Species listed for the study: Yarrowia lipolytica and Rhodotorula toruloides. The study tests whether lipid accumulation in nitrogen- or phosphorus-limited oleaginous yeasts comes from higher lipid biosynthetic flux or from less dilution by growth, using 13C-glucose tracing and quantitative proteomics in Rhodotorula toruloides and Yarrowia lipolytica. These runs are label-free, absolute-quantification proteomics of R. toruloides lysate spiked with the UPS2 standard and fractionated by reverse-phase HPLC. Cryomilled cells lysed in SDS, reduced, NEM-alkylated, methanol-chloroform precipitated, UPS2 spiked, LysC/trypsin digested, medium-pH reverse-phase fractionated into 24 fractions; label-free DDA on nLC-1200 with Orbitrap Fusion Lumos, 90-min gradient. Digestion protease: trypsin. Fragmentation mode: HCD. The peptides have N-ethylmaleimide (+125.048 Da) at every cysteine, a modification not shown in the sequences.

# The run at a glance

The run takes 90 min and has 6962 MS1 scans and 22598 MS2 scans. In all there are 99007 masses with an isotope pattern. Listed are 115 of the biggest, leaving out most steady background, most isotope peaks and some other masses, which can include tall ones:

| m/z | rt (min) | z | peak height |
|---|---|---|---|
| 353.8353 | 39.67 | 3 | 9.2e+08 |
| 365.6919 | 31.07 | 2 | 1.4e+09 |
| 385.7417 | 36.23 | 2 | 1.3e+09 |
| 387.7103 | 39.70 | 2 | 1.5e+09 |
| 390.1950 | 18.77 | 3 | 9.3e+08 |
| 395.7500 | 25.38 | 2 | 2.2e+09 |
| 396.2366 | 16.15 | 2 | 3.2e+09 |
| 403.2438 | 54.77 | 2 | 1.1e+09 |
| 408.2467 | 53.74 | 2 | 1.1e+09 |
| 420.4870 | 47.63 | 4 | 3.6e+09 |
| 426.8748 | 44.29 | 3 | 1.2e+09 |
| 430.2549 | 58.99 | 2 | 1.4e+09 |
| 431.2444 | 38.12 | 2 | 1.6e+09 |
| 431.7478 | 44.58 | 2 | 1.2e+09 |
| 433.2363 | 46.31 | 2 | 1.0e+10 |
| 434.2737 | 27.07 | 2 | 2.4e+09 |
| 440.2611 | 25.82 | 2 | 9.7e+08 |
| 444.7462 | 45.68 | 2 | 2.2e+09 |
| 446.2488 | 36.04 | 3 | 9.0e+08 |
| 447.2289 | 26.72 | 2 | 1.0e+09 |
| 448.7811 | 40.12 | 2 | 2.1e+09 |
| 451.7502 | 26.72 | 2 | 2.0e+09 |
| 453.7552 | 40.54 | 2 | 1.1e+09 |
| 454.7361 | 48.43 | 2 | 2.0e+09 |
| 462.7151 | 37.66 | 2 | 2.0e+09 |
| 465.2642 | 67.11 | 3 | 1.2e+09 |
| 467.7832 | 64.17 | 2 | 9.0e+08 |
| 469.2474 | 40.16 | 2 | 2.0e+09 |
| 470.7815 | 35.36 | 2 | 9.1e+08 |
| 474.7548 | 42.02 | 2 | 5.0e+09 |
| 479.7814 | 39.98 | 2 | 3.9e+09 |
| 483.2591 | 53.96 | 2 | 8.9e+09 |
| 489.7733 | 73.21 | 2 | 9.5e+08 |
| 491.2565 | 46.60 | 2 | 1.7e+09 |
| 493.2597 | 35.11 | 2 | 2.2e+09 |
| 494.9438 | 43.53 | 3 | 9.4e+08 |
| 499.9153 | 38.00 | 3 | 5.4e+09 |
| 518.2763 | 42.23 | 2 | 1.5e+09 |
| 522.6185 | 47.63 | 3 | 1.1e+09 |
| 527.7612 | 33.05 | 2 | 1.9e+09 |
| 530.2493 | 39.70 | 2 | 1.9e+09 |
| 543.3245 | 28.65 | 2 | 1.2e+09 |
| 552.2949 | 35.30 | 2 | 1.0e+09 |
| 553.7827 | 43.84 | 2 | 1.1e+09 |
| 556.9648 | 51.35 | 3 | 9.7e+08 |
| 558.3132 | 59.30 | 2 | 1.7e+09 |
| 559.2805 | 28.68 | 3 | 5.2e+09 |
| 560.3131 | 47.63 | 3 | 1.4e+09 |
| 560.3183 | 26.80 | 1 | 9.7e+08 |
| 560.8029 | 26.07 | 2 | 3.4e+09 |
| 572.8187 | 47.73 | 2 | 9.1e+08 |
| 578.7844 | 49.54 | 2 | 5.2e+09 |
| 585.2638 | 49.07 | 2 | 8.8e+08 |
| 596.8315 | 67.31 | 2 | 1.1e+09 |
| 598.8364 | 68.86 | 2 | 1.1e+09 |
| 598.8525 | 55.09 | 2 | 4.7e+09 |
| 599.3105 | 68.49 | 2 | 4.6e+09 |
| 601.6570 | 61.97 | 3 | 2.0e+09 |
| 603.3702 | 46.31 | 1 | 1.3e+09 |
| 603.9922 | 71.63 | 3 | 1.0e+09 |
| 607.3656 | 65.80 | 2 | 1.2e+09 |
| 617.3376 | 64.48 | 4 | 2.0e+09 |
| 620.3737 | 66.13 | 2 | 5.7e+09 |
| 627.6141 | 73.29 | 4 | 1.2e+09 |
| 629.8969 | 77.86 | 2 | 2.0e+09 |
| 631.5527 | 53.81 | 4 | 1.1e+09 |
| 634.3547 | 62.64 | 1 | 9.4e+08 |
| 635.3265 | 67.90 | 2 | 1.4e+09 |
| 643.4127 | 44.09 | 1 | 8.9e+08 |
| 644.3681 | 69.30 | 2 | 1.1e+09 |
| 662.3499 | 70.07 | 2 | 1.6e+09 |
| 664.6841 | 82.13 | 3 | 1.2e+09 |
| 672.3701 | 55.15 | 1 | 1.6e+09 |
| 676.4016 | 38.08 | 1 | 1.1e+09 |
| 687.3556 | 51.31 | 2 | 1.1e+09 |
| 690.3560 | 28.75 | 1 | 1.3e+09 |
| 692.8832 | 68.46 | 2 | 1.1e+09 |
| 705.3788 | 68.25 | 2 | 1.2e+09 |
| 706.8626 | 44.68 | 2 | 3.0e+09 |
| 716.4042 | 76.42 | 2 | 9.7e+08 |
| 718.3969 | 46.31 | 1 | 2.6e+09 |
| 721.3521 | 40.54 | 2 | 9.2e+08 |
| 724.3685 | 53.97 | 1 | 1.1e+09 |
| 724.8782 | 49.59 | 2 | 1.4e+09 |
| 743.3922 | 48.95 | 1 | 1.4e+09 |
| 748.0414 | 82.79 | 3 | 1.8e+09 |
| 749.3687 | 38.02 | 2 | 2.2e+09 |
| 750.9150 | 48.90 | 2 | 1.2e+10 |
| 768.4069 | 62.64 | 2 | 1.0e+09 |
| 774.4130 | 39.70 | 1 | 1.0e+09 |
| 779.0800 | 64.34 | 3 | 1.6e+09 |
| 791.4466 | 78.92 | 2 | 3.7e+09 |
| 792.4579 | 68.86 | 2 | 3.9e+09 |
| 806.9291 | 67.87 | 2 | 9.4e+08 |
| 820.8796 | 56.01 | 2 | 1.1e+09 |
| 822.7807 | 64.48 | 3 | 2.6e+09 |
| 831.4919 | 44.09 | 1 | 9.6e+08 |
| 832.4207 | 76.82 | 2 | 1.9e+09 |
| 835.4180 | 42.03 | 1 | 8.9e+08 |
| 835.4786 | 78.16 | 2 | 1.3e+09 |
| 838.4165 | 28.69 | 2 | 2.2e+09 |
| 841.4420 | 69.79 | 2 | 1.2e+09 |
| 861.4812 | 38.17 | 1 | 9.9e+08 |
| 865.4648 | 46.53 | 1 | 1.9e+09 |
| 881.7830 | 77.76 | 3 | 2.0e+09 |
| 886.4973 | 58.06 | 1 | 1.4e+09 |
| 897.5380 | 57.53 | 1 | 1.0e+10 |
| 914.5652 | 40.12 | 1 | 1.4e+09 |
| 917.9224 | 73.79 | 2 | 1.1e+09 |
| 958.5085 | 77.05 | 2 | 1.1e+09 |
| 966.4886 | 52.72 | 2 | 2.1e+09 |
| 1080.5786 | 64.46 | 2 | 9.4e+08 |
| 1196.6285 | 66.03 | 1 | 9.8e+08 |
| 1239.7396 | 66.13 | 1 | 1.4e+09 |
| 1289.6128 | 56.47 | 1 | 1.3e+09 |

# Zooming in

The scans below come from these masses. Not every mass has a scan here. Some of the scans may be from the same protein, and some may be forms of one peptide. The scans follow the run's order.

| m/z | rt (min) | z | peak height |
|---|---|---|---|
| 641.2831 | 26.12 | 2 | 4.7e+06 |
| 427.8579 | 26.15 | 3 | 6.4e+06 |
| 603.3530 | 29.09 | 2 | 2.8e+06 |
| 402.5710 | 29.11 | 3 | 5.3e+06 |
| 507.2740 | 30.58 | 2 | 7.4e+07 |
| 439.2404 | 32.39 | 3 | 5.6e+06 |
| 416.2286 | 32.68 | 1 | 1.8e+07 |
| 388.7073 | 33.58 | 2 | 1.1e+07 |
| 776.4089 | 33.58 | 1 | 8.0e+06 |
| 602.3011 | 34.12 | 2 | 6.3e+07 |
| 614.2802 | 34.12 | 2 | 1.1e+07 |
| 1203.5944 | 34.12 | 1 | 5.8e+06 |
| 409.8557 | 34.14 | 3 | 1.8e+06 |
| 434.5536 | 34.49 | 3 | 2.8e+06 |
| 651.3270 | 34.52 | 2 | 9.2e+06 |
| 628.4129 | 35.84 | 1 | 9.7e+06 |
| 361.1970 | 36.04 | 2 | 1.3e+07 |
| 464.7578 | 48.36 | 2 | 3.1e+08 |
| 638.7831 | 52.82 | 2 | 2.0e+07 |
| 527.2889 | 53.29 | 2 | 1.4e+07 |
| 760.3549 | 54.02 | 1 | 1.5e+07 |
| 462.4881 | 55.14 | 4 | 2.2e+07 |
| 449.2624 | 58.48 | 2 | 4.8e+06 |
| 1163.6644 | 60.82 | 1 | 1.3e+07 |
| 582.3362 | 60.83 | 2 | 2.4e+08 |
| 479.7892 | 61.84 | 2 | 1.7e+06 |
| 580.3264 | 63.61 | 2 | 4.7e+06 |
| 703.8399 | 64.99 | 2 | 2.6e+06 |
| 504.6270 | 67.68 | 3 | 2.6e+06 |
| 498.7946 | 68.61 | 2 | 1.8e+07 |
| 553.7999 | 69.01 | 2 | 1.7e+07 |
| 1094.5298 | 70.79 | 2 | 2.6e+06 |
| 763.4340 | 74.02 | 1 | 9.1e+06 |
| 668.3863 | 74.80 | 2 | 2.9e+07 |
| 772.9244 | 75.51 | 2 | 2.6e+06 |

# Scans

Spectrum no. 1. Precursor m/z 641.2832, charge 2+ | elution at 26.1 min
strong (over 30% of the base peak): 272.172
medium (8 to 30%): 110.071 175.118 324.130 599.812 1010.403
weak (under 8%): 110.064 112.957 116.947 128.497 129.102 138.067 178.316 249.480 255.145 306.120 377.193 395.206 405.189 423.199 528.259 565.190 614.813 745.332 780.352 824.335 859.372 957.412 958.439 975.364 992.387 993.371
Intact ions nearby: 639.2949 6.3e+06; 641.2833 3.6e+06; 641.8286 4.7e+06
Annotated peaks: {"imm(H)": 110.07, "y1": 175.12, "y2-NH3": 255.15, "y2": 272.17, "b3-H2O": 306.12, "b3": 324.13, "a4": 395.21, "b4-H2O": 405.19, "b4": 423.20, "y6": 745.33, "b7": 780.35, "y7": 859.37, "y8": 958.44, "b9-H2O": 992.39, "b9-NH3": 993.37, "b9": 1010.40}
Leading candidate: EGHVNGWDDPR (prob. 99%)
Protein: glutamine--tRNA ligase (FGENESH: predicted gene_3.558, A0A0K3CGC5)

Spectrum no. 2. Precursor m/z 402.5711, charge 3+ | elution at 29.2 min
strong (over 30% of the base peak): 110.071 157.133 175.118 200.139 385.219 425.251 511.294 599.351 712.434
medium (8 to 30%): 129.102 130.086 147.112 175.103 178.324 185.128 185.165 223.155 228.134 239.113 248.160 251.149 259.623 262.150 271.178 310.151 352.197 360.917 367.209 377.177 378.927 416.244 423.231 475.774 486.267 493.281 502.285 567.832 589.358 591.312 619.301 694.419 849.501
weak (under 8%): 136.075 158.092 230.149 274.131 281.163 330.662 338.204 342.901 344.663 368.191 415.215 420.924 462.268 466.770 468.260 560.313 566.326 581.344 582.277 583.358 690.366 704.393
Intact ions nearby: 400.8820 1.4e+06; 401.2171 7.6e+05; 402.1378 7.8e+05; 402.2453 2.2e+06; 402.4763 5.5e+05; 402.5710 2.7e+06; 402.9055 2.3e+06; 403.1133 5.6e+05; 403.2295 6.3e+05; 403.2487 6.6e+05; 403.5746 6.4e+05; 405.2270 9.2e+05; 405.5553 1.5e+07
Annotated peaks: {"imm(H)": 110.07, "y1-H2O": 129.10, "y1-NH3": 130.09, "y1": 147.11, "a2": 157.13, "b2": 185.13, "internal HI-CO": 223.16, "y2-H2O": 230.15, "internal TH": 239.11, "y2": 248.16, "internal HI": 251.15, "internal ATH": 310.15, "internal THI": 352.20, "y3-H2O": 367.21, "y3-NH3": 368.19, "y3": 385.22, "y7-H2O(2+)": 416.24, "internal LATH": 423.23, "y7(2+)": 425.25, "y8-H2O(2+)": 466.77, "y4-H2O": 468.26, "y8(2+)": 475.77, "y4": 486.27, "y9-H2O(2+)": 502.29, "y9(2+)": 511.29, "y10(2+)": 567.83, "y5-H2O": 581.34, "y5": 599.35, "y6-H2O": 694.42, "y6": 712.43, "y7": 849.50}
Leading candidate: ALATHILTHTK (prob. 99%)
Protein: BY PROTMAP: gi|472588557|gb|EMS26029.1| zinc finger, C2H2-type domain containing protein [Rhodosporidium toruloides NP11] gi|647396346|emb|CDR38444.1| RHTO0S03e09582g1_1 [Rhodosporidium toruloides] (FGENESH: predicted gene_1.476, A0A0K3C7Z4)

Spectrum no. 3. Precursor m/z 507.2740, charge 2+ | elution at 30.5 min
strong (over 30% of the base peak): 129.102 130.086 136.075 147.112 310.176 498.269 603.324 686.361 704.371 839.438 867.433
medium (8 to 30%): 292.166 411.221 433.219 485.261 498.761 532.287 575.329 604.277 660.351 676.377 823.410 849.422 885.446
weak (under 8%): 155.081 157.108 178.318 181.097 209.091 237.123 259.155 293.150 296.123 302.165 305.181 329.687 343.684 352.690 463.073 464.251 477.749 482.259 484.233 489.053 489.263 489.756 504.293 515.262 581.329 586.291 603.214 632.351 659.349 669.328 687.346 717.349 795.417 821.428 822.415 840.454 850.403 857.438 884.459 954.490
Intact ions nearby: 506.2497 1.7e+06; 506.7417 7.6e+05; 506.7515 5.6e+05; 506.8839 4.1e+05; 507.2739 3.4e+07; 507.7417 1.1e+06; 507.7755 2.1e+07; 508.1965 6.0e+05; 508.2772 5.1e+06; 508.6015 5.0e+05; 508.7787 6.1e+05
Annotated peaks: {"y1-H2O": 129.10, "y1-NH3": 130.09, "imm(Y)": 136.08, "y1": 147.11, "y2-H2O": 292.17, "y2-NH3": 293.15, "b5(2+)": 302.17, "y2": 310.18, "b6-H2O(2+)": 343.68, "b6(2+)": 352.69, "y3": 411.22, "b3": 433.22, "y4-H2O": 464.25, "y4": 482.26, "p-H2O(2+)": 498.27, "p-NH3(2+)": 498.76, "a4": 504.29, "b4-NH3": 515.26, "b4": 532.29, "a5": 575.33, "y5": 581.33, "b5": 603.32, "a6": 676.38, "b6-H2O": 686.36, "b6-NH3": 687.35, "b6": 704.37, "a7": 839.44, "b7-H2O": 849.42, "b7-NH3": 850.40, "y7": 857.44, "b7": 867.43}
Leading candidate: RFEVATYK (prob. 99%)
Protein: RHTO0S10e05688g1_1 (RHTO0S_10e05688g, A0A061B6Z9)

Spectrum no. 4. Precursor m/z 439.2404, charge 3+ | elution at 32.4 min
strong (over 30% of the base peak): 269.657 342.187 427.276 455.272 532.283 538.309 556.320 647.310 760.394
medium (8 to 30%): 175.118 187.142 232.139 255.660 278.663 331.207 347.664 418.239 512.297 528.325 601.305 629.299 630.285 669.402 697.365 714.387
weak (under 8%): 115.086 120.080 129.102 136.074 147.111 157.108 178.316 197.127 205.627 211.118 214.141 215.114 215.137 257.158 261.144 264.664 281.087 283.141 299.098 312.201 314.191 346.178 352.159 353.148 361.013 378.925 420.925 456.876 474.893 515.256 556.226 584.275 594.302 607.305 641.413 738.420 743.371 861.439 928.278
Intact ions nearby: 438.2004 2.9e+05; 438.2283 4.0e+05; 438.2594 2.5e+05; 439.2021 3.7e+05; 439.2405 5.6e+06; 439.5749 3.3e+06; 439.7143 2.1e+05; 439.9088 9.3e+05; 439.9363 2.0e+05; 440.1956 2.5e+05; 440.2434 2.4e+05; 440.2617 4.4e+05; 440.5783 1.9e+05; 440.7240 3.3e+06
Annotated peaks: no assignments
Leading candidate: no confident match

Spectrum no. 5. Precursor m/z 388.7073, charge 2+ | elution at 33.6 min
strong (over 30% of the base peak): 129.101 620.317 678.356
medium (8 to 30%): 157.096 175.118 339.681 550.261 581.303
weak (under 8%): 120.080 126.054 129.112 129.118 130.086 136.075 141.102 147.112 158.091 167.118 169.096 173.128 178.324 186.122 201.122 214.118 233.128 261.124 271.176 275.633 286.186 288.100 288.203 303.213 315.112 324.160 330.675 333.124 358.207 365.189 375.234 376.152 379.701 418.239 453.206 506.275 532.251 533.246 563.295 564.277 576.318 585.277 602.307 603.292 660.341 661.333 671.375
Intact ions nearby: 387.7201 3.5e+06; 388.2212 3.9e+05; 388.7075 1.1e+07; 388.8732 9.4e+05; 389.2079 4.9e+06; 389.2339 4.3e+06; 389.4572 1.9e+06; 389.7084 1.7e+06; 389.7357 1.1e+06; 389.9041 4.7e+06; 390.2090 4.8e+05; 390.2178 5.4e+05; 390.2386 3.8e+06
Annotated peaks: {"a2": 129.10, "imm(R)": 129.11, "b2": 157.10, "y1-NH3": 158.09, "internal SL-CO": 173.13, "y1": 175.12, "a3": 186.12, "internal SL": 201.12, "b3": 214.12, "y2-NH3": 271.18, "y2": 288.20, "internal GGMS": 333.12, "y3-NH3": 358.21, "y3": 375.23, "p-H2O(2+)": 379.70, "y4": 506.28, "y5": 563.30, "y6-NH3": 603.29, "y6": 620.32}
Leading candidate: GVGGMSLR (prob. 99%)
Protein: RHTO0S02e01508g1_1 (RHTO0S_02e01508g, A0A061AFS0)

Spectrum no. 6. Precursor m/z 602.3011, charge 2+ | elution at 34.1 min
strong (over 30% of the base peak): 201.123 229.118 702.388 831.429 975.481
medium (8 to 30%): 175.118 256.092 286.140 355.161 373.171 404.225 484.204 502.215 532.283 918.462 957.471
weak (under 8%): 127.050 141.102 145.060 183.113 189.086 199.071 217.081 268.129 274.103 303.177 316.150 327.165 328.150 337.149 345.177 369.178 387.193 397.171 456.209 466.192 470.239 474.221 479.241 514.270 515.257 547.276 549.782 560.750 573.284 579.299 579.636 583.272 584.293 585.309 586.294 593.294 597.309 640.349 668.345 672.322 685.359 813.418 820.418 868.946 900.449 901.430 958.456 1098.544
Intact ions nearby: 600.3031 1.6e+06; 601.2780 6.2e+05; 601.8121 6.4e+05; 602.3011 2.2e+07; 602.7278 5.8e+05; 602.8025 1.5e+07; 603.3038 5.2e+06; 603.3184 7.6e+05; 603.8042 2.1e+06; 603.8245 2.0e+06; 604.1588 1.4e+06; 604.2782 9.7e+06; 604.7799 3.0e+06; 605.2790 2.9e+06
Annotated peaks: {"internal GS-H2O": 127.05, "internal GS": 145.06, "y1": 175.12, "internal SE-CO": 189.09, "internal SE-H2O": 199.07, "a2": 201.12, "internal SE": 217.08, "b2": 229.12, "internal GSE-H2O": 256.09, "b3-H2O": 268.13, "internal GSE": 274.10, "b3": 286.14, "y2": 303.18, "internal SEV": 316.15, "a4": 345.18, "b4-H2O": 355.16, "b4": 373.17, "y3": 404.23, "a5": 474.22, "y9-H2O(2+)": 479.24, "b5-H2O": 484.20, "b5": 502.22, "y4-H2O": 514.27, "y4-NH3": 515.26, "y4": 532.28, "b6-H2O": 583.27, "y5-H2O": 585.31, "y5-NH3": 586.29, "p-H2O(2+)": 593.29, "b7": 672.32, "y6-NH3": 685.36, "y6": 702.39, "y7-H2O": 813.42, "y7": 831.43, "y8-H2O": 900.45, "b9": 901.43, "y8": 918.46, "y9-H2O": 957.47, "y9-NH3": 958.46, "y9": 975.48}
Leading candidate: DLGSEVAQTQR (prob. 99%)
Protein: RHTO0S02e01508g1_1 (RHTO0S_02e01508g, A0A061AFS0)

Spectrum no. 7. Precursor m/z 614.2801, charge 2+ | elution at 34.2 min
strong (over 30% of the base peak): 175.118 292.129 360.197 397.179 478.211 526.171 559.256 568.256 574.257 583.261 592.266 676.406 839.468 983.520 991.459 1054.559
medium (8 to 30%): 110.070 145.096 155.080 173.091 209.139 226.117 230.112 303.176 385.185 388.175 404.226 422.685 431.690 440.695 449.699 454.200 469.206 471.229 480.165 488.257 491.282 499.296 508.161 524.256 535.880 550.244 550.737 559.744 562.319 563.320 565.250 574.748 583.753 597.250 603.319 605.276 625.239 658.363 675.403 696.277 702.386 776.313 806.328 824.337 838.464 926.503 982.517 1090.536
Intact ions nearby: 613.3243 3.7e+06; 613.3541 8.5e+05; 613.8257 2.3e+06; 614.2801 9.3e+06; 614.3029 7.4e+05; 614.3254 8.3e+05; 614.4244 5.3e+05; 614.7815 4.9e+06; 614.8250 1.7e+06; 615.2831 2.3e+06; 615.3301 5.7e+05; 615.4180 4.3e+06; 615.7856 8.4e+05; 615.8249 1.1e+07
Against scan 6, this peptide measures about 23.96 Da heavier. The peaks in common include that scan's y1, y2, y3 and y6. Shifted by that mass: scan 6's b5 to 526.17, b7 to 696.28.
Annotated peaks: {"y1": 175.12, "y2": 303.18, "y3": 404.23, "b5-H2O": 508.16, "b5": 526.17, "y5": 603.32, "p-H2O(2+)": 605.28, "b6": 625.24, "b7": 696.28, "y6": 702.39, "b8-H2O": 806.33, "b8": 824.34}
Leading candidate: DLGSEVAQTQR with an aluminium ion in place of three protons (+23.958 Da) (unlocalised) (prob. 90%)
Protein: RHTO0S02e01508g1_1 (RHTO0S_02e01508g, A0A061AFS0)

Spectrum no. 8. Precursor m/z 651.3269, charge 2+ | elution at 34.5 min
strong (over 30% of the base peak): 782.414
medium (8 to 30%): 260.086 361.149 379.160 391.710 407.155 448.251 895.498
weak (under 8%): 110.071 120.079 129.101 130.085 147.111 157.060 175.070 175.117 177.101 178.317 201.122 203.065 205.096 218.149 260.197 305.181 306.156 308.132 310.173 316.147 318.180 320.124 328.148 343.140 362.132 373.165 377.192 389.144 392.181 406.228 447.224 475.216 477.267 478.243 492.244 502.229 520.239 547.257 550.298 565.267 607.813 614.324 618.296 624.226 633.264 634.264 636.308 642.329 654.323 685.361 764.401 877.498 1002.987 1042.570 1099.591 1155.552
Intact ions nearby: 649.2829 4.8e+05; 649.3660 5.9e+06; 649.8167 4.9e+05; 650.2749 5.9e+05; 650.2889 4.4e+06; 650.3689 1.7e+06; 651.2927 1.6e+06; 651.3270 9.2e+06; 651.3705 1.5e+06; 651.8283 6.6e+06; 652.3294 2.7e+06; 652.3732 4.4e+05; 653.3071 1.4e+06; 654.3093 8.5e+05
Annotated peaks: {"imm(H)": 110.07, "imm(F)": 120.08, "y1-H2O": 129.10, "y1-NH3": 130.09, "y1": 147.11, "a2": 175.07, "internal GF-CO": 177.10, "y2-NH3": 201.12, "b2": 203.07, "internal GF": 205.10, "y2": 218.15, "b3": 260.09, "y3": 305.18, "internal PAH": 306.16, "internal GFL": 318.18, "internal DGF": 320.12, "internal PAHA": 377.19, "a4": 379.16, "b4-H2O": 389.14, "y8(2+)": 391.71, "y4": 406.23, "b4": 407.16, "y9(2+)": 448.25, "y5": 477.27, "internal PAHAT": 478.24, "a5": 492.24, "b5-H2O": 502.23, "b5": 520.24, "y11(2+)": 550.30, "internal PAHATS": 565.27, "y12(2+)": 607.81, "y6": 614.32, "p-H2O(2+)": 642.33, "y7": 685.36, "y8-H2O": 764.40, "y8": 782.41, "y9-H2O": 877.50, "y9": 895.50, "y10": 1042.57, "y11": 1099.59, "b12": 1155.55}
Leading candidate: SDGFLPAHATSAK (prob. 99%)
Protein: Pre-rRNA-processing protein PNO1 (FGENESH: predicted gene_6.240, A0A0K3CFV9)

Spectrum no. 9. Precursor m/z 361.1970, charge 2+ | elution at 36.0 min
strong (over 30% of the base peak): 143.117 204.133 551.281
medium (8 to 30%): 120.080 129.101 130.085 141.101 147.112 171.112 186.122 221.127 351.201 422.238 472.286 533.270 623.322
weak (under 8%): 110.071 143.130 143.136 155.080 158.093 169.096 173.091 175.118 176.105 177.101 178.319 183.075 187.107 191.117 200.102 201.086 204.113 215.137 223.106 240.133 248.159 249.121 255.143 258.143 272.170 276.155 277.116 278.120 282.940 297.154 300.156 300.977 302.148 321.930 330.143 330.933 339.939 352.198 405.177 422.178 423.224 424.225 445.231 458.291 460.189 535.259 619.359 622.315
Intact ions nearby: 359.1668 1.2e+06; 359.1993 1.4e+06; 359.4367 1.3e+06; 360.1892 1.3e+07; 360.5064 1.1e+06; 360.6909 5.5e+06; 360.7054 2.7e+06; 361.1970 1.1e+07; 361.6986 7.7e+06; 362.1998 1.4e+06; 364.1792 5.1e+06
Annotated peaks: {"imm(F)": 120.08, "y1-H2O": 129.10, "y1-NH3": 130.09, "a2": 143.12, "y1": 147.11, "b2": 171.11, "internal EA-CO": 173.09, "internal EA-H2O": 183.08, "y2-H2O": 186.12, "y2-NH3": 187.11, "internal EA": 201.09, "y2": 204.13, "b3": 300.16, "y3": 351.20, "internal EAFG": 405.18, "y4": 422.24, "y5-H2O": 533.27, "y5": 551.28}
Leading candidate: GLEAFGK (prob. 75%)
Protein: Putative alpha-amylase (AAT19DRAFT_11993, A0A2T0AEZ2), if the peptide is right

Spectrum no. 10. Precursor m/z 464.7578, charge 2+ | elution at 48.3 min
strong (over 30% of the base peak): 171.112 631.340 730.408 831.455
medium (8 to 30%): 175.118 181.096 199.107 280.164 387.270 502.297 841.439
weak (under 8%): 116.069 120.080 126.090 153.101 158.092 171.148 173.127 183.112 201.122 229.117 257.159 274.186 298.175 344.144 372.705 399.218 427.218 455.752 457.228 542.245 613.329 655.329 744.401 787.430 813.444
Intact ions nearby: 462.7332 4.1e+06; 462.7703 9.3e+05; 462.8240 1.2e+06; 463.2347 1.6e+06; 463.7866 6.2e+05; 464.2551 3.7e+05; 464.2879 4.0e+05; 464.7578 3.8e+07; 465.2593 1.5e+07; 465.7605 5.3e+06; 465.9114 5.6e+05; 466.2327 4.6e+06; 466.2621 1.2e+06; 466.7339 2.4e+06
Annotated peaks: {"y1-NH3": 158.09, "a2": 171.11, "internal TV-CO": 173.13, "y1": 175.12, "b2-H2O": 181.10, "internal TV-H2O": 183.11, "b2": 199.11, "internal TV": 201.12, "internal VE": 229.12, "y2-NH3": 257.16, "y2": 274.19, "b3-H2O": 280.16, "b3": 298.18, "internal VED": 344.14, "y3": 387.27, "b4": 427.22, "p-H2O(2+)": 455.75, "internal VEDL": 457.23, "y4": 502.30, "b5": 542.25, "y5-H2O": 613.33, "y5": 631.34, "b6": 655.33, "y6": 730.41, "y7-H2O": 813.44, "y7": 831.46}
Leading candidate: PTVEDLVR (prob. 99%)
Protein: assimilatory sulfite reductase (NADPH) (AAT19DRAFT_10374, A0A2T0A0H7)

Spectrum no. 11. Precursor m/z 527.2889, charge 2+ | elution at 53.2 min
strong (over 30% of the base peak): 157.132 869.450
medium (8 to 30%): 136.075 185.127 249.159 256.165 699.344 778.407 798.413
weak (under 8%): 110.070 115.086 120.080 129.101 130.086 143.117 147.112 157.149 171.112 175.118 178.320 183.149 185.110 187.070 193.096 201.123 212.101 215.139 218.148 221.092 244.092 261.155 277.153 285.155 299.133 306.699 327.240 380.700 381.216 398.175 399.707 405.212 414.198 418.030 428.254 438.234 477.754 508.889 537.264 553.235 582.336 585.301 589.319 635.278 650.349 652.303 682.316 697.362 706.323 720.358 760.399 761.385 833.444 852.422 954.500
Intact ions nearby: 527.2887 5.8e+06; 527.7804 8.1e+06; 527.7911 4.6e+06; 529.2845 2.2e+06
Annotated peaks: {"imm(F)": 120.08, "y1-H2O": 129.10, "y1-NH3": 130.09, "imm(Y)": 136.08, "internal AV-CO": 143.12, "y1": 147.11, "a2": 157.13, "internal AV": 171.11, "b2": 185.13, "internal GY-CO": 193.10, "y2-NH3": 201.12, "y2": 218.15, "internal GY": 221.09, "b3": 256.17, "internal AVN": 285.16, "y3": 381.22, "y7(2+)": 399.71, "y4": 438.23, "y5": 585.30, "y6-NH3": 682.32, "y6": 699.34, "y7": 798.41, "y8-NH3": 852.42, "y8": 869.45}
Leading candidate: AIAVNFGYAK (prob. 99%)
Protein: glutamine--tRNA ligase (FGENESH: predicted gene_3.558, A0A0K3CGC5)
Another precursor seems to contribute: YIQIFENK [z=2] - y2 261.16, b2 277.15, b3 405.21, y4 537.26, y5 650.35, y6 778.41

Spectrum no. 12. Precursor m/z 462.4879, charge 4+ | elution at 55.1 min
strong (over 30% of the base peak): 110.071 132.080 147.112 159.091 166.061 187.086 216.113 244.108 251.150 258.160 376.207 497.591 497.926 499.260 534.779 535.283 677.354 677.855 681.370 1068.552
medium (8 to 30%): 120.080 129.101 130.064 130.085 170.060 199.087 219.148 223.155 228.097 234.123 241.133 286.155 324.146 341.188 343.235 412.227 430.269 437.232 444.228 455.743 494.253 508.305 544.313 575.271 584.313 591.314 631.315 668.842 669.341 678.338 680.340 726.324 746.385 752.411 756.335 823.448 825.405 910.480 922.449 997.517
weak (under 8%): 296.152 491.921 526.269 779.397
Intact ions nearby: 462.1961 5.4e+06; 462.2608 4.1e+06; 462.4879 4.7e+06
Annotated peaks: {"imm(H)": 110.07, "y1-H2O": 129.10, "y1-NH3": 130.09, "y1": 147.11, "imm(W)": 159.09, "a2": 216.11, "internal IH-CO": 223.16, "b2": 244.11, "internal IH": 251.15, "internal WV-CO": 258.16, "internal WV": 286.16, "internal HW-CO": 296.15, "internal HW": 324.15, "y6(2+)": 341.19, "y3": 343.24, "y8(2+)": 412.23, "y4": 430.27, "internal WIH": 437.23, "internal WVAS": 444.23, "y9(2+)": 455.74, "b4": 494.25, "y14(3+)": 497.59, "y14(3+) M+1": 497.93, "y10(2+)": 499.26, "y11-NH3(2+)": 526.27, "y11(2+)": 534.78, "y15(3+)": 535.28, "y5": 544.31, "y12(2+)": 584.31, "y13-NH3(2+)": 668.84, "y13-NH3(2+) M+1": 669.34, "y13(2+)": 677.35, "y13(2+) M+1": 677.86, "b5": 680.34, "y6": 681.37, "y7": 752.41, "b6": 779.40, "y8": 823.45, "y9": 910.48, "y10": 997.52, "y11": 1068.55}
Leading candidate: GWIHWVASSAAHNSPVK (prob. 99%)
Protein: glutamine--tRNA ligase (FGENESH: predicted gene_3.558, A0A0K3CGC5)

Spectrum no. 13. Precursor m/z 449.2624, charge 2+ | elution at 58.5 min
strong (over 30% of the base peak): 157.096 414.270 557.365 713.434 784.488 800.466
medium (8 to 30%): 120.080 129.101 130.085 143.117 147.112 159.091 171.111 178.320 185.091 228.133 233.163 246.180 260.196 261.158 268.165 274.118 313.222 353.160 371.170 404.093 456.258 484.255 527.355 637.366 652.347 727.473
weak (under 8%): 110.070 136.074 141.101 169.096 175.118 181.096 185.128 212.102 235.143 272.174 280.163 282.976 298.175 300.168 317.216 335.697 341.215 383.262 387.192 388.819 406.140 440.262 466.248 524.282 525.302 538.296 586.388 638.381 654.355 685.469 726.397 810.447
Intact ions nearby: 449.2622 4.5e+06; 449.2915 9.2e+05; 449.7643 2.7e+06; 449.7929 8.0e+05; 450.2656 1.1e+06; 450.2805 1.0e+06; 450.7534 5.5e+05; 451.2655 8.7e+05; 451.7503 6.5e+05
Annotated peaks: {"y1-H2O": 129.10, "y1-NH3": 130.09, "internal PA-CO": 141.10, "internal AV-CO": 143.12, "y1": 147.11, "a2": 157.10, "imm(W)": 159.09, "internal PA": 169.10, "internal AV": 171.11, "b2": 185.09, "y2": 246.18, "internal PAV": 268.17, "internal WL-CO": 272.17, "internal SW": 274.12, "internal WL": 300.17, "y3": 317.22, "b3-H2O": 353.16, "b3": 371.17, "y4": 414.27, "p-H2O(2+)": 440.26, "a4": 456.26, "b4-H2O": 466.25, "b4": 484.26, "y5": 527.36, "b6": 652.35, "y6": 713.43, "y7": 800.47}
Leading candidate: PSWLPAVK (prob. 99%)
Protein: Proteophosphoglycan ppg4 (AAT19DRAFT_10863, A0A2S9ZY70)

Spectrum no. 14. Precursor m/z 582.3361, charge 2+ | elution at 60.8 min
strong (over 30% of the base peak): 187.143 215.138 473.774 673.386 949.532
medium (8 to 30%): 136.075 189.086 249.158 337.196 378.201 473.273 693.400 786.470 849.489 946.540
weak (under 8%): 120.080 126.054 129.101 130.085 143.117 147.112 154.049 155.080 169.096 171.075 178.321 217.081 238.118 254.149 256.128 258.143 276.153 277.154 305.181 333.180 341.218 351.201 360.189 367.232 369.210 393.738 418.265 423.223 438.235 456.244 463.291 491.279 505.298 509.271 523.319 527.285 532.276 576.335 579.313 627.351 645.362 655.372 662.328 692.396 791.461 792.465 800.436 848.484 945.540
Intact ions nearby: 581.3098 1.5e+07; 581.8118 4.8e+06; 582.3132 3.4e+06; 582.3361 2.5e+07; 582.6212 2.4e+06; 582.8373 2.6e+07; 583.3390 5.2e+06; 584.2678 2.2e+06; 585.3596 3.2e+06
Annotated peaks: {"y1-H2O": 129.10, "y1-NH3": 130.09, "imm(Y)": 136.08, "y1": 147.11, "internal PA": 169.10, "a2": 187.14, "b2": 215.14, "internal PAS-H2O": 238.12, "internal LY-CO": 249.16, "internal PAS": 256.13, "internal LY": 277.15, "y3": 305.18, "y7(2+)": 337.20, "b3-H2O": 360.19, "internal LPAS": 369.21, "b3": 378.20, "y8(2+)": 393.74, "y4": 418.27, "internal PASIS": 456.24, "a4": 463.29, "b4-H2O": 473.27, "b4": 491.28, "y5": 505.30, "internal PASISA": 527.29, "y6": 576.34, "y7-H2O": 655.37, "y7": 673.39, "y8": 786.47, "y9": 949.53}
Leading candidate: TLYLPASISAK (prob. 99%)
Protein: assimilatory sulfite reductase (NADPH) (AAT19DRAFT_10374, A0A2T0A0H7)

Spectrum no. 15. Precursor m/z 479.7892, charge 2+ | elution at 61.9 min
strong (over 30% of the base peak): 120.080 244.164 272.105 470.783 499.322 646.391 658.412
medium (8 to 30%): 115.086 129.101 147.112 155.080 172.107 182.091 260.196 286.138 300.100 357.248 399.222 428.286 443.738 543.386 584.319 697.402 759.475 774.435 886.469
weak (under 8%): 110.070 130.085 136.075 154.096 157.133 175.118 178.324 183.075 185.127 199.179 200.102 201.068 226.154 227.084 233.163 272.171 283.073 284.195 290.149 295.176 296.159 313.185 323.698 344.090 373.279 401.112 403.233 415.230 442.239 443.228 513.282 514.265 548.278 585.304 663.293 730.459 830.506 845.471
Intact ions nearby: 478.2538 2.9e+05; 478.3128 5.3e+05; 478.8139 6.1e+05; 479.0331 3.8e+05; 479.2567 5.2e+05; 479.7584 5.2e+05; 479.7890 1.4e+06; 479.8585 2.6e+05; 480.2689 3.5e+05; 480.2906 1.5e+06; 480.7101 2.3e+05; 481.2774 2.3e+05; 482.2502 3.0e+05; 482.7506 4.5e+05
Annotated peaks: {"imm(F)": 120.08, "y1-H2O": 129.10, "y1-NH3": 130.09, "y1": 147.11, "internal AL-CO": 157.13, "a2": 172.11, "b2-H2O": 182.09, "b2-NH3": 183.08, "internal AL": 185.13, "b2": 200.10, "y2-H2O": 226.15, "y2": 244.16, "internal FAA": 290.15, "b3-H2O": 295.18, "b3-NH3": 296.16, "b3": 313.19, "y6(2+)": 323.70, "y3": 357.25, "internal ALFA": 403.23, "y4": 428.29, "b4-H2O": 442.24, "b4-NH3": 443.23, "p-H2O(2+)": 470.78, "y5": 499.32, "b5-H2O": 513.28, "b5-NH3": 514.27, "b6-H2O": 584.32, "b6-NH3": 585.30, "y6": 646.39, "b7-H2O": 697.40, "y7": 759.48, "y8": 830.51}
Leading candidate: QALFAALPK (prob. 99%)
Protein: assimilatory sulfite reductase (NADPH) (AAT19DRAFT_10374, A0A2T0A0H7)

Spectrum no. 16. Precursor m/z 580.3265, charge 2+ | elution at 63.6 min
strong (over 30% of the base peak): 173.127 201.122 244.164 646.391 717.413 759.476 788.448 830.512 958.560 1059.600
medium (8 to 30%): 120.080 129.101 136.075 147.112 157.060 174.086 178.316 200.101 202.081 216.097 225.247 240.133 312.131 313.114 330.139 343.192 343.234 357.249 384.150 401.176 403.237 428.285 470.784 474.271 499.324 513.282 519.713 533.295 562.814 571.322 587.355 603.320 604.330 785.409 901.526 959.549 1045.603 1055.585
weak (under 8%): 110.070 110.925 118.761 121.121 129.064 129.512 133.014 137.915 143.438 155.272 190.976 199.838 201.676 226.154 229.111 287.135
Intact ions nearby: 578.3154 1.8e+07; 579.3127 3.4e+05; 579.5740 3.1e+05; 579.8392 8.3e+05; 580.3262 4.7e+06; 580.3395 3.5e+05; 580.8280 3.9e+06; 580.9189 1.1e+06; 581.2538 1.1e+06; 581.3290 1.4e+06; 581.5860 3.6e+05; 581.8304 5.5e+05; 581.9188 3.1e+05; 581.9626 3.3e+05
Relative to scan 15, this peptide measures about 201.07 Da heavier. The peaks in common include that scan's y1, y2, y3, y4, y5, y6, y7 and y8. Moved by the same mass: scan 15's b2 to 401.18 (b4 here).
Annotated peaks: {"imm(F)": 120.08, "y1-H2O": 129.10, "y1": 147.11, "a2": 174.09, "internal QA": 200.10, "b2": 202.08, "internal SQ": 216.10, "y2-H2O": 226.15, "y2": 244.16, "internal SQA": 287.14, "b3-H2O": 312.13, "b3-NH3": 313.11, "b3": 330.14, "y3": 357.25, "b4-NH3": 384.15, "b4": 401.18, "y4": 428.29, "y5": 499.32, "p-H2O(2+)": 571.32, "y6": 646.39, "y7": 759.48, "y8": 830.51, "y9": 958.56, "y10": 1045.60}
Leading candidate: NSQALFAALPK (prob. 99%)
Protein: assimilatory sulfite reductase (NADPH) (AAT19DRAFT_10374, A0A2T0A0H7)

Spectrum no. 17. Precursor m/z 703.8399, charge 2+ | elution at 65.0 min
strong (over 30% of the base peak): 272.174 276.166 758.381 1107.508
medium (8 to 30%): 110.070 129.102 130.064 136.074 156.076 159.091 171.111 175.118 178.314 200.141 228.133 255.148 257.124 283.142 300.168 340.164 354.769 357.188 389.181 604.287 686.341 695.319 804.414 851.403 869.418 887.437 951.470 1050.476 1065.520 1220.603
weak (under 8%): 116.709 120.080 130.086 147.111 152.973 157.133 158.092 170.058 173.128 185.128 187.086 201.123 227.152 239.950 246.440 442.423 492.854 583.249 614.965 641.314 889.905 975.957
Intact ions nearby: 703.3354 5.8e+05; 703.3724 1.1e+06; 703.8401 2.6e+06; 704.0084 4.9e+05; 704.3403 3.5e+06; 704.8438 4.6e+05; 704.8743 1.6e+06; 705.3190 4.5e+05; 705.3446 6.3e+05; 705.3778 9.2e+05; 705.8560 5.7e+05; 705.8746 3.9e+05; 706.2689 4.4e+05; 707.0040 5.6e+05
Annotated peaks: {"imm(H)": 110.07, "imm(Y)": 136.07, "y1": 156.08, "imm(W)": 159.09, "internal LG": 171.11, "y2": 257.12, "a2": 272.17, "b2": 300.17, "b3": 357.19, "internal PYQ": 389.18, "p-NH3(2+)": 695.32, "y6": 758.38, "y7-H2O": 869.42, "y7": 887.44, "y8": 1050.48, "y9": 1107.51, "y10": 1220.60}
Leading candidate: WLGYEPYQITH (prob. 99%)
Protein: glutamine--tRNA ligase (FGENESH: predicted gene_3.558, A0A0K3CGC5)

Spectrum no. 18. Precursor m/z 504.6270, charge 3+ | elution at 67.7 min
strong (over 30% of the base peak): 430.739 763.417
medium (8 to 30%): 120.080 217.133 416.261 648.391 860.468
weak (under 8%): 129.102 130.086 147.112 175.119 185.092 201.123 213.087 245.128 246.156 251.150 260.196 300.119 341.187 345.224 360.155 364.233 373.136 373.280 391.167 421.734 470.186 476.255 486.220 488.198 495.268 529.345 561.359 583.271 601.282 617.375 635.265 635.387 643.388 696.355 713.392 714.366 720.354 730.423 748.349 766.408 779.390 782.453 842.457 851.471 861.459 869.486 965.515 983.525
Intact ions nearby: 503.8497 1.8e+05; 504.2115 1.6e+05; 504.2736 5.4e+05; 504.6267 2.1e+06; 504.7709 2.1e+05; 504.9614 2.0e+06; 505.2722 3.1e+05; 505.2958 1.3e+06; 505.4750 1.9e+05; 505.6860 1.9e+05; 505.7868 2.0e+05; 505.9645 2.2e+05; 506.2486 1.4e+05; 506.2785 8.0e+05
Annotated peaks: {"imm(F)": 120.08, "y1": 175.12, "y2": 246.16, "b2": 251.15, "y3": 345.22, "b3": 364.23, "y4": 416.26, "y5": 529.35, "b6-H2O": 617.38, "b6": 635.39, "y6": 643.39, "y7-NH3": 713.39, "y7": 730.42, "b7": 782.45, "b8-H2O": 851.47, "y8-NH3": 860.47, "b8": 869.49, "b9-H2O": 965.52, "b9": 983.53}
Leading candidate: IHILGTFSNIAVAR (prob. 99%)
Protein: Pre-rRNA-processing protein PNO1 (FGENESH: predicted gene_6.240, A0A0K3CFV9)

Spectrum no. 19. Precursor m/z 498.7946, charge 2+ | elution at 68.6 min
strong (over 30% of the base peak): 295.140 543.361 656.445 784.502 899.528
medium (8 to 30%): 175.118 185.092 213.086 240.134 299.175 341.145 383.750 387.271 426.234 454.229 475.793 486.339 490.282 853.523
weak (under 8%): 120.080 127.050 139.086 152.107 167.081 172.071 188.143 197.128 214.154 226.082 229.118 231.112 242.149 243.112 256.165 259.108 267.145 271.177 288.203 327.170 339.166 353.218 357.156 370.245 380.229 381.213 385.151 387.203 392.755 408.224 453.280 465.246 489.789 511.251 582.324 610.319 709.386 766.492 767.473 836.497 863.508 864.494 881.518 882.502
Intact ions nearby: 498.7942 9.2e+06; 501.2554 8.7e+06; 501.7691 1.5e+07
Annotated peaks: no assignments
Leading candidate: unknown

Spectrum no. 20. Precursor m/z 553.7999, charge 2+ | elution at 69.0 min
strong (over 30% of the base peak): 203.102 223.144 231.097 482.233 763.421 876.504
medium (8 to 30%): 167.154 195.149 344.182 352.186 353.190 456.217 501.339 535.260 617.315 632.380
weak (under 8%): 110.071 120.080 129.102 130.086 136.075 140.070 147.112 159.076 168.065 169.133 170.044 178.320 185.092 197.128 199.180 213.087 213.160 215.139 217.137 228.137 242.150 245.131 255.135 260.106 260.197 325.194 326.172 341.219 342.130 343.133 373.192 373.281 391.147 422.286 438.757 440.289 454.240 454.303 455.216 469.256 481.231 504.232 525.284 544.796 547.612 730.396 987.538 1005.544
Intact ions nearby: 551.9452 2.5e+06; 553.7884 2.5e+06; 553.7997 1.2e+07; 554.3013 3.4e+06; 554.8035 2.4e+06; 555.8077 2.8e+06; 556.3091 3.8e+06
Annotated peaks: {"y1-H2O": 129.10, "y1-NH3": 130.09, "y1": 147.11, "a2": 203.10, "b2-H2O": 213.09, "internal IM-CO": 217.14, "b2": 231.10, "internal QI": 242.15, "internal IM": 245.13, "internal MQ": 260.11, "y2": 260.20, "b3-H2O": 326.17, "b3": 344.18, "internal MQI": 373.19, "y3": 373.28, "internal MMQ": 391.15, "y7(2+)": 438.76, "y4": 501.34, "internal IMMQ": 504.23, "p-H2O(2+)": 544.80, "y5": 632.38, "y6": 763.42, "y7": 876.50, "y8-H2O": 987.54, "y8": 1005.54}
Leading candidate: TEIMMQILK (prob. 99%)
Protein: RHTO0S10e05688g1_1 (RHTO0S_10e05688g, A0A061B6Z9)

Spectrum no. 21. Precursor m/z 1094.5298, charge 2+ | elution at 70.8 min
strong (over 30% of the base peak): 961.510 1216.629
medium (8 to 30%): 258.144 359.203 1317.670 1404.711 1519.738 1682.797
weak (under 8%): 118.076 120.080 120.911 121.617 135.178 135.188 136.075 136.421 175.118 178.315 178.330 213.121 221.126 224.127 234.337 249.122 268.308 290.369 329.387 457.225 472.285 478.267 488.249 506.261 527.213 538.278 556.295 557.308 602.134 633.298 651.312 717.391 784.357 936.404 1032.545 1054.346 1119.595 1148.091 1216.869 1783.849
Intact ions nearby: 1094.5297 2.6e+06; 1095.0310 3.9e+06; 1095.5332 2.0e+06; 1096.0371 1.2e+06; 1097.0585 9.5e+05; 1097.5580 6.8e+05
Annotated peaks: {"imm(F)": 120.08, "imm(Y)": 136.08, "y1": 175.12, "internal FT-CO": 221.13, "internal FT": 249.12, "b3": 258.14, "y3": 359.20, "y4": 472.29, "a5": 478.27, "b5-H2O": 488.25, "b5": 506.26, "internal FTYD": 527.21, "b6-H2O": 651.31, "y7": 717.39, "b7": 784.36, "y9": 961.51, "y10": 1032.55, "y12": 1216.63, "y13": 1317.67, "y14": 1404.71, "y15": 1519.74, "y16": 1682.80, "y17": 1783.85}
Leading candidate: SAVFTYDSTPSAPFGSTLPSR (prob. 99%)
Protein: assimilatory sulfite reductase (NADPH) (AAT19DRAFT_10374, A0A2T0A0H7)

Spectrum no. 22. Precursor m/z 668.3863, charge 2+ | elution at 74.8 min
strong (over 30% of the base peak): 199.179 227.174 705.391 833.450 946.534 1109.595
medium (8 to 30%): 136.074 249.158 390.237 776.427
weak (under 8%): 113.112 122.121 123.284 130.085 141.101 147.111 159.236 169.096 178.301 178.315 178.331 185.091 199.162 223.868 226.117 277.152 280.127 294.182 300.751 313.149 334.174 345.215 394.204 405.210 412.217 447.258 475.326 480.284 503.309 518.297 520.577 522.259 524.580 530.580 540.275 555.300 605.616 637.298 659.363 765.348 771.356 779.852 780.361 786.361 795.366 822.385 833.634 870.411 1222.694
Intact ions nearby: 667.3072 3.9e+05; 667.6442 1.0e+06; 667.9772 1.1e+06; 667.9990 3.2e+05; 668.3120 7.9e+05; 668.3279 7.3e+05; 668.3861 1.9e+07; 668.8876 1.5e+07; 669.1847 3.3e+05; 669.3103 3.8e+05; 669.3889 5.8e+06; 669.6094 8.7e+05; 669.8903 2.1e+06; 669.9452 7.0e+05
Annotated peaks: {"y1-NH3": 130.09, "imm(Y)": 136.07, "internal AP-CO": 141.10, "y1": 147.11, "internal AP": 169.10, "a2": 199.18, "internal PQ": 226.12, "b2": 227.17, "y2-NH3": 277.15, "y2": 294.18, "internal PQS": 313.15, "internal YIG": 334.17, "b3": 390.24, "internal YIGA": 405.21, "internal PQSV": 412.22, "internal LYIG": 447.26, "y4": 480.28, "y10(2+)": 555.30, "y6": 705.39, "y7": 776.43, "y8": 833.45, "y9": 946.53, "y10": 1109.60, "y11": 1222.69}
Leading candidate: LLYIGAPQSVFK (prob. 99%)
Protein: assimilatory sulfite reductase (NADPH) (AAT19DRAFT_10374, A0A2T0A0H7)

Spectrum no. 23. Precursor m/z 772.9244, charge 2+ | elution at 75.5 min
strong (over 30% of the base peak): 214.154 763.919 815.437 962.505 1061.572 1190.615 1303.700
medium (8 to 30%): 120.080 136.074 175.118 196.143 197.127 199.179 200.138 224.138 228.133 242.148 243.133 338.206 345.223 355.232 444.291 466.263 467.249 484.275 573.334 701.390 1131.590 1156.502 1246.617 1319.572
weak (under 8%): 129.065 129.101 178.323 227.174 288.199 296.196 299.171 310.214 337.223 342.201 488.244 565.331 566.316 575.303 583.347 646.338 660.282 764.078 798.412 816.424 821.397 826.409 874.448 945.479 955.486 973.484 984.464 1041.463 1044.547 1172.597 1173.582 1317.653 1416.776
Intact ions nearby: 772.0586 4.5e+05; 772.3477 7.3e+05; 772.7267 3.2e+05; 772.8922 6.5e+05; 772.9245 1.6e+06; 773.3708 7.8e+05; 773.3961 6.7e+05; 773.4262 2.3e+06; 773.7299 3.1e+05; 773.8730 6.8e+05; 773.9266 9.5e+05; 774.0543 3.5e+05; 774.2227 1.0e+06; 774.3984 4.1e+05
Annotated peaks: {"imm(F)": 120.08, "y1": 175.12, "internal IL-CO": 199.18, "a2": 214.15, "b2-H2O": 224.14, "internal IL": 227.17, "b2": 242.15, "internal LE": 243.13, "y2": 288.20, "b3-H2O": 337.22, "b3-NH3": 338.21, "y6-H2O(2+)": 342.20, "y3": 345.22, "b3": 355.23, "y4": 444.29, "b4-H2O": 466.26, "b4-NH3": 467.25, "b4": 484.28, "b5-H2O": 565.33, "b5-NH3": 566.32, "y5": 573.33, "b5": 583.35, "y6": 701.39, "p-H2O(2+)": 763.92, "y7-NH3": 798.41, "y7": 815.44, "y8-NH3": 945.48, "b8-NH3": 955.49, "y8": 962.51, "y9-NH3": 1044.55, "y9": 1061.57, "y10-H2O": 1172.60, "y10-NH3": 1173.58, "y10": 1190.62, "y11": 1303.70, "y12": 1416.78}
Leading candidate: QILEVFNQEVGIR (prob. 99%)
Protein: BY PROTMAP: gi|472586279|gb|EMS23807.1| f-box protein pof6 [Rhodosporidium toruloides NP11] gi|647397635|emb|CDR40834.1| RHTO0S05e07756g1_1 [Rhodosporidium toruloides] (FGENESH: predicted gene_12.180, A0A0K3CKG6)

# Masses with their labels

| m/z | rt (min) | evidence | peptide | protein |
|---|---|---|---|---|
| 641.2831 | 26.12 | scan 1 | EGHVNGWDDPR | glutamine--tRNA ligase (A0A0K3CGC5) |
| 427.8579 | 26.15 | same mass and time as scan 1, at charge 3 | EGHVNGWDDPR | glutamine--tRNA ligase (A0A0K3CGC5) |
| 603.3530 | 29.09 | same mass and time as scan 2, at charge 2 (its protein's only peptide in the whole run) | ALATHILTHTK | BY PROTMAP: gi|472588557|gb|EMS26029.1| zinc finger, C2H2-type domain containing protein [Rhodosporidium toruloides NP11] gi|647396346|emb|CDR38444.1| RHTO0S03e09582g1_1 [Rhodosporidium toruloides] (A0A0K3C7Z4) (rests on one peptide) |
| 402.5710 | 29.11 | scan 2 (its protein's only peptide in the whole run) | ALATHILTHTK | BY PROTMAP: gi|472588557|gb|EMS26029.1| zinc finger, C2H2-type domain containing protein [Rhodosporidium toruloides NP11] gi|647396346|emb|CDR38444.1| RHTO0S03e09582g1_1 [Rhodosporidium toruloides] (A0A0K3C7Z4) (rests on one peptide) |
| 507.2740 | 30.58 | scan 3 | RFEVATYK | RHTO0S10e05688g1_1 (A0A061B6Z9) |
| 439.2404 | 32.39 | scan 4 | unassigned | - |
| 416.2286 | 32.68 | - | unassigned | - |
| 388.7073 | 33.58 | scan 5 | GVGGMSLR | RHTO0S02e01508g1_1 (A0A061AFS0) |
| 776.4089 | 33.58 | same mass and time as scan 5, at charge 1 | GVGGMSLR | RHTO0S02e01508g1_1 (A0A061AFS0) |
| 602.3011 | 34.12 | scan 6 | DLGSEVAQTQR | RHTO0S02e01508g1_1 (A0A061AFS0) |
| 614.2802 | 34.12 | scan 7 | DLGSEVAQTQR plus an aluminium ion in place of three protons (+23.958 Da), site not determined | RHTO0S02e01508g1_1 (A0A061AFS0) |
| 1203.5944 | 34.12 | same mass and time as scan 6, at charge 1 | DLGSEVAQTQR | RHTO0S02e01508g1_1 (A0A061AFS0) |
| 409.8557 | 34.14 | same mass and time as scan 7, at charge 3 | DLGSEVAQTQR and an aluminium ion in place of three protons (+23.958 Da), position not fixed by the fragments | RHTO0S02e01508g1_1 (A0A061AFS0) |
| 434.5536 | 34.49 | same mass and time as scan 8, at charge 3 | SDGFLPAHATSAK | Pre-rRNA-processing protein PNO1 (A0A0K3CFV9) |
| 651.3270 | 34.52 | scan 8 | SDGFLPAHATSAK | Pre-rRNA-processing protein PNO1 (A0A0K3CFV9) |
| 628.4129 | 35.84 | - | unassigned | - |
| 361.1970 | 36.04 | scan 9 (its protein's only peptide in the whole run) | GLEAFGK (uncertain) | Putative alpha-amylase (A0A2T0AEZ2), if the peptide is right (rests on one peptide) |
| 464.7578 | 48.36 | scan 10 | PTVEDLVR | assimilatory sulfite reductase (NADPH) (A0A2T0A0H7) |
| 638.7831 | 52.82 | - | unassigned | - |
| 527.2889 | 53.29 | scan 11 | AIAVNFGYAK | glutamine--tRNA ligase (A0A0K3CGC5) |
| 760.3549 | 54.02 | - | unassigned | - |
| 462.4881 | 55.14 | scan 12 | GWIHWVASSAAHNSPVK | glutamine--tRNA ligase (A0A0K3CGC5) |
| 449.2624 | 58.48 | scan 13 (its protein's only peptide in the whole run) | PSWLPAVK | Proteophosphoglycan ppg4 (A0A2S9ZY70) (rests on one peptide) |
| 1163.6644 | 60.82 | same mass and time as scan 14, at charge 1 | TLYLPASISAK | assimilatory sulfite reductase (NADPH) (A0A2T0A0H7) |
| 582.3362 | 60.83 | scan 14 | TLYLPASISAK | assimilatory sulfite reductase (NADPH) (A0A2T0A0H7) |
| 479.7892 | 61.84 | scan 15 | QALFAALPK | assimilatory sulfite reductase (NADPH) (A0A2T0A0H7) |
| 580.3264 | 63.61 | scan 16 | NSQALFAALPK | assimilatory sulfite reductase (NADPH) (A0A2T0A0H7) |
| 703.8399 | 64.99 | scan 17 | WLGYEPYQITH | glutamine--tRNA ligase (A0A0K3CGC5) |
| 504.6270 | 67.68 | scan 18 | IHILGTFSNIAVAR | Pre-rRNA-processing protein PNO1 (A0A0K3CFV9) |
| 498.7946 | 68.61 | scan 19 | unassigned | - |
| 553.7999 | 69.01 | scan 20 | TEIMMQILK | RHTO0S10e05688g1_1 (A0A061B6Z9) |
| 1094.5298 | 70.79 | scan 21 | SAVFTYDSTPSAPFGSTLPSR | assimilatory sulfite reductase (NADPH) (A0A2T0A0H7) |
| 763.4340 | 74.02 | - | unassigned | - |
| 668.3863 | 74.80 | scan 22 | LLYIGAPQSVFK | assimilatory sulfite reductase (NADPH) (A0A2T0A0H7) |
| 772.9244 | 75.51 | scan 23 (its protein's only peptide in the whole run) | QILEVFNQEVGIR | BY PROTMAP: gi|472586279|gb|EMS23807.1| f-box protein pof6 [Rhodosporidium toruloides NP11] gi|647397635|emb|CDR40834.1| RHTO0S05e07756g1_1 [Rhodosporidium toruloides] (A0A0K3CKG6) (rests on one peptide) |

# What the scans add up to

- Scans 1, 11, 12 and 17: 4 peptides of glutamine--tRNA ligase (FGENESH: predicted gene_3.558, A0A0K3CGC5). These scans cover residues 276-285, 317-327, 508-518 and 681-697 of its 825 residues.
- Scans 3 and 20: 2 peptides of RHTO0S10e05688g1_1 (RHTO0S_10e05688g, A0A061B6Z9). These scans cover residues 27-34 and 82-90 of its 252 residues.
- Scans 5, 6 and 7: 2 peptides of RHTO0S02e01508g1_1 (RHTO0S_02e01508g, A0A061AFS0). These scans cover residues 239-249 and 418-425 of its 425 residues.
- Scans 8 and 18: 2 peptides of Pre-rRNA-processing protein PNO1 (FGENESH: predicted gene_6.240, A0A0K3CFV9). These scans cover residues 2-14 and 298-311 of its 341 residues.
- Scans 10, 14, 15, 16, 21 and 22: 6 peptides of assimilatory sulfite reductase (NADPH) (AAT19DRAFT_10374, A0A2T0A0H7). These scans cover residues 66-86, 314-324, 478-489, 565-575 and 851-858 of its 1427 residues.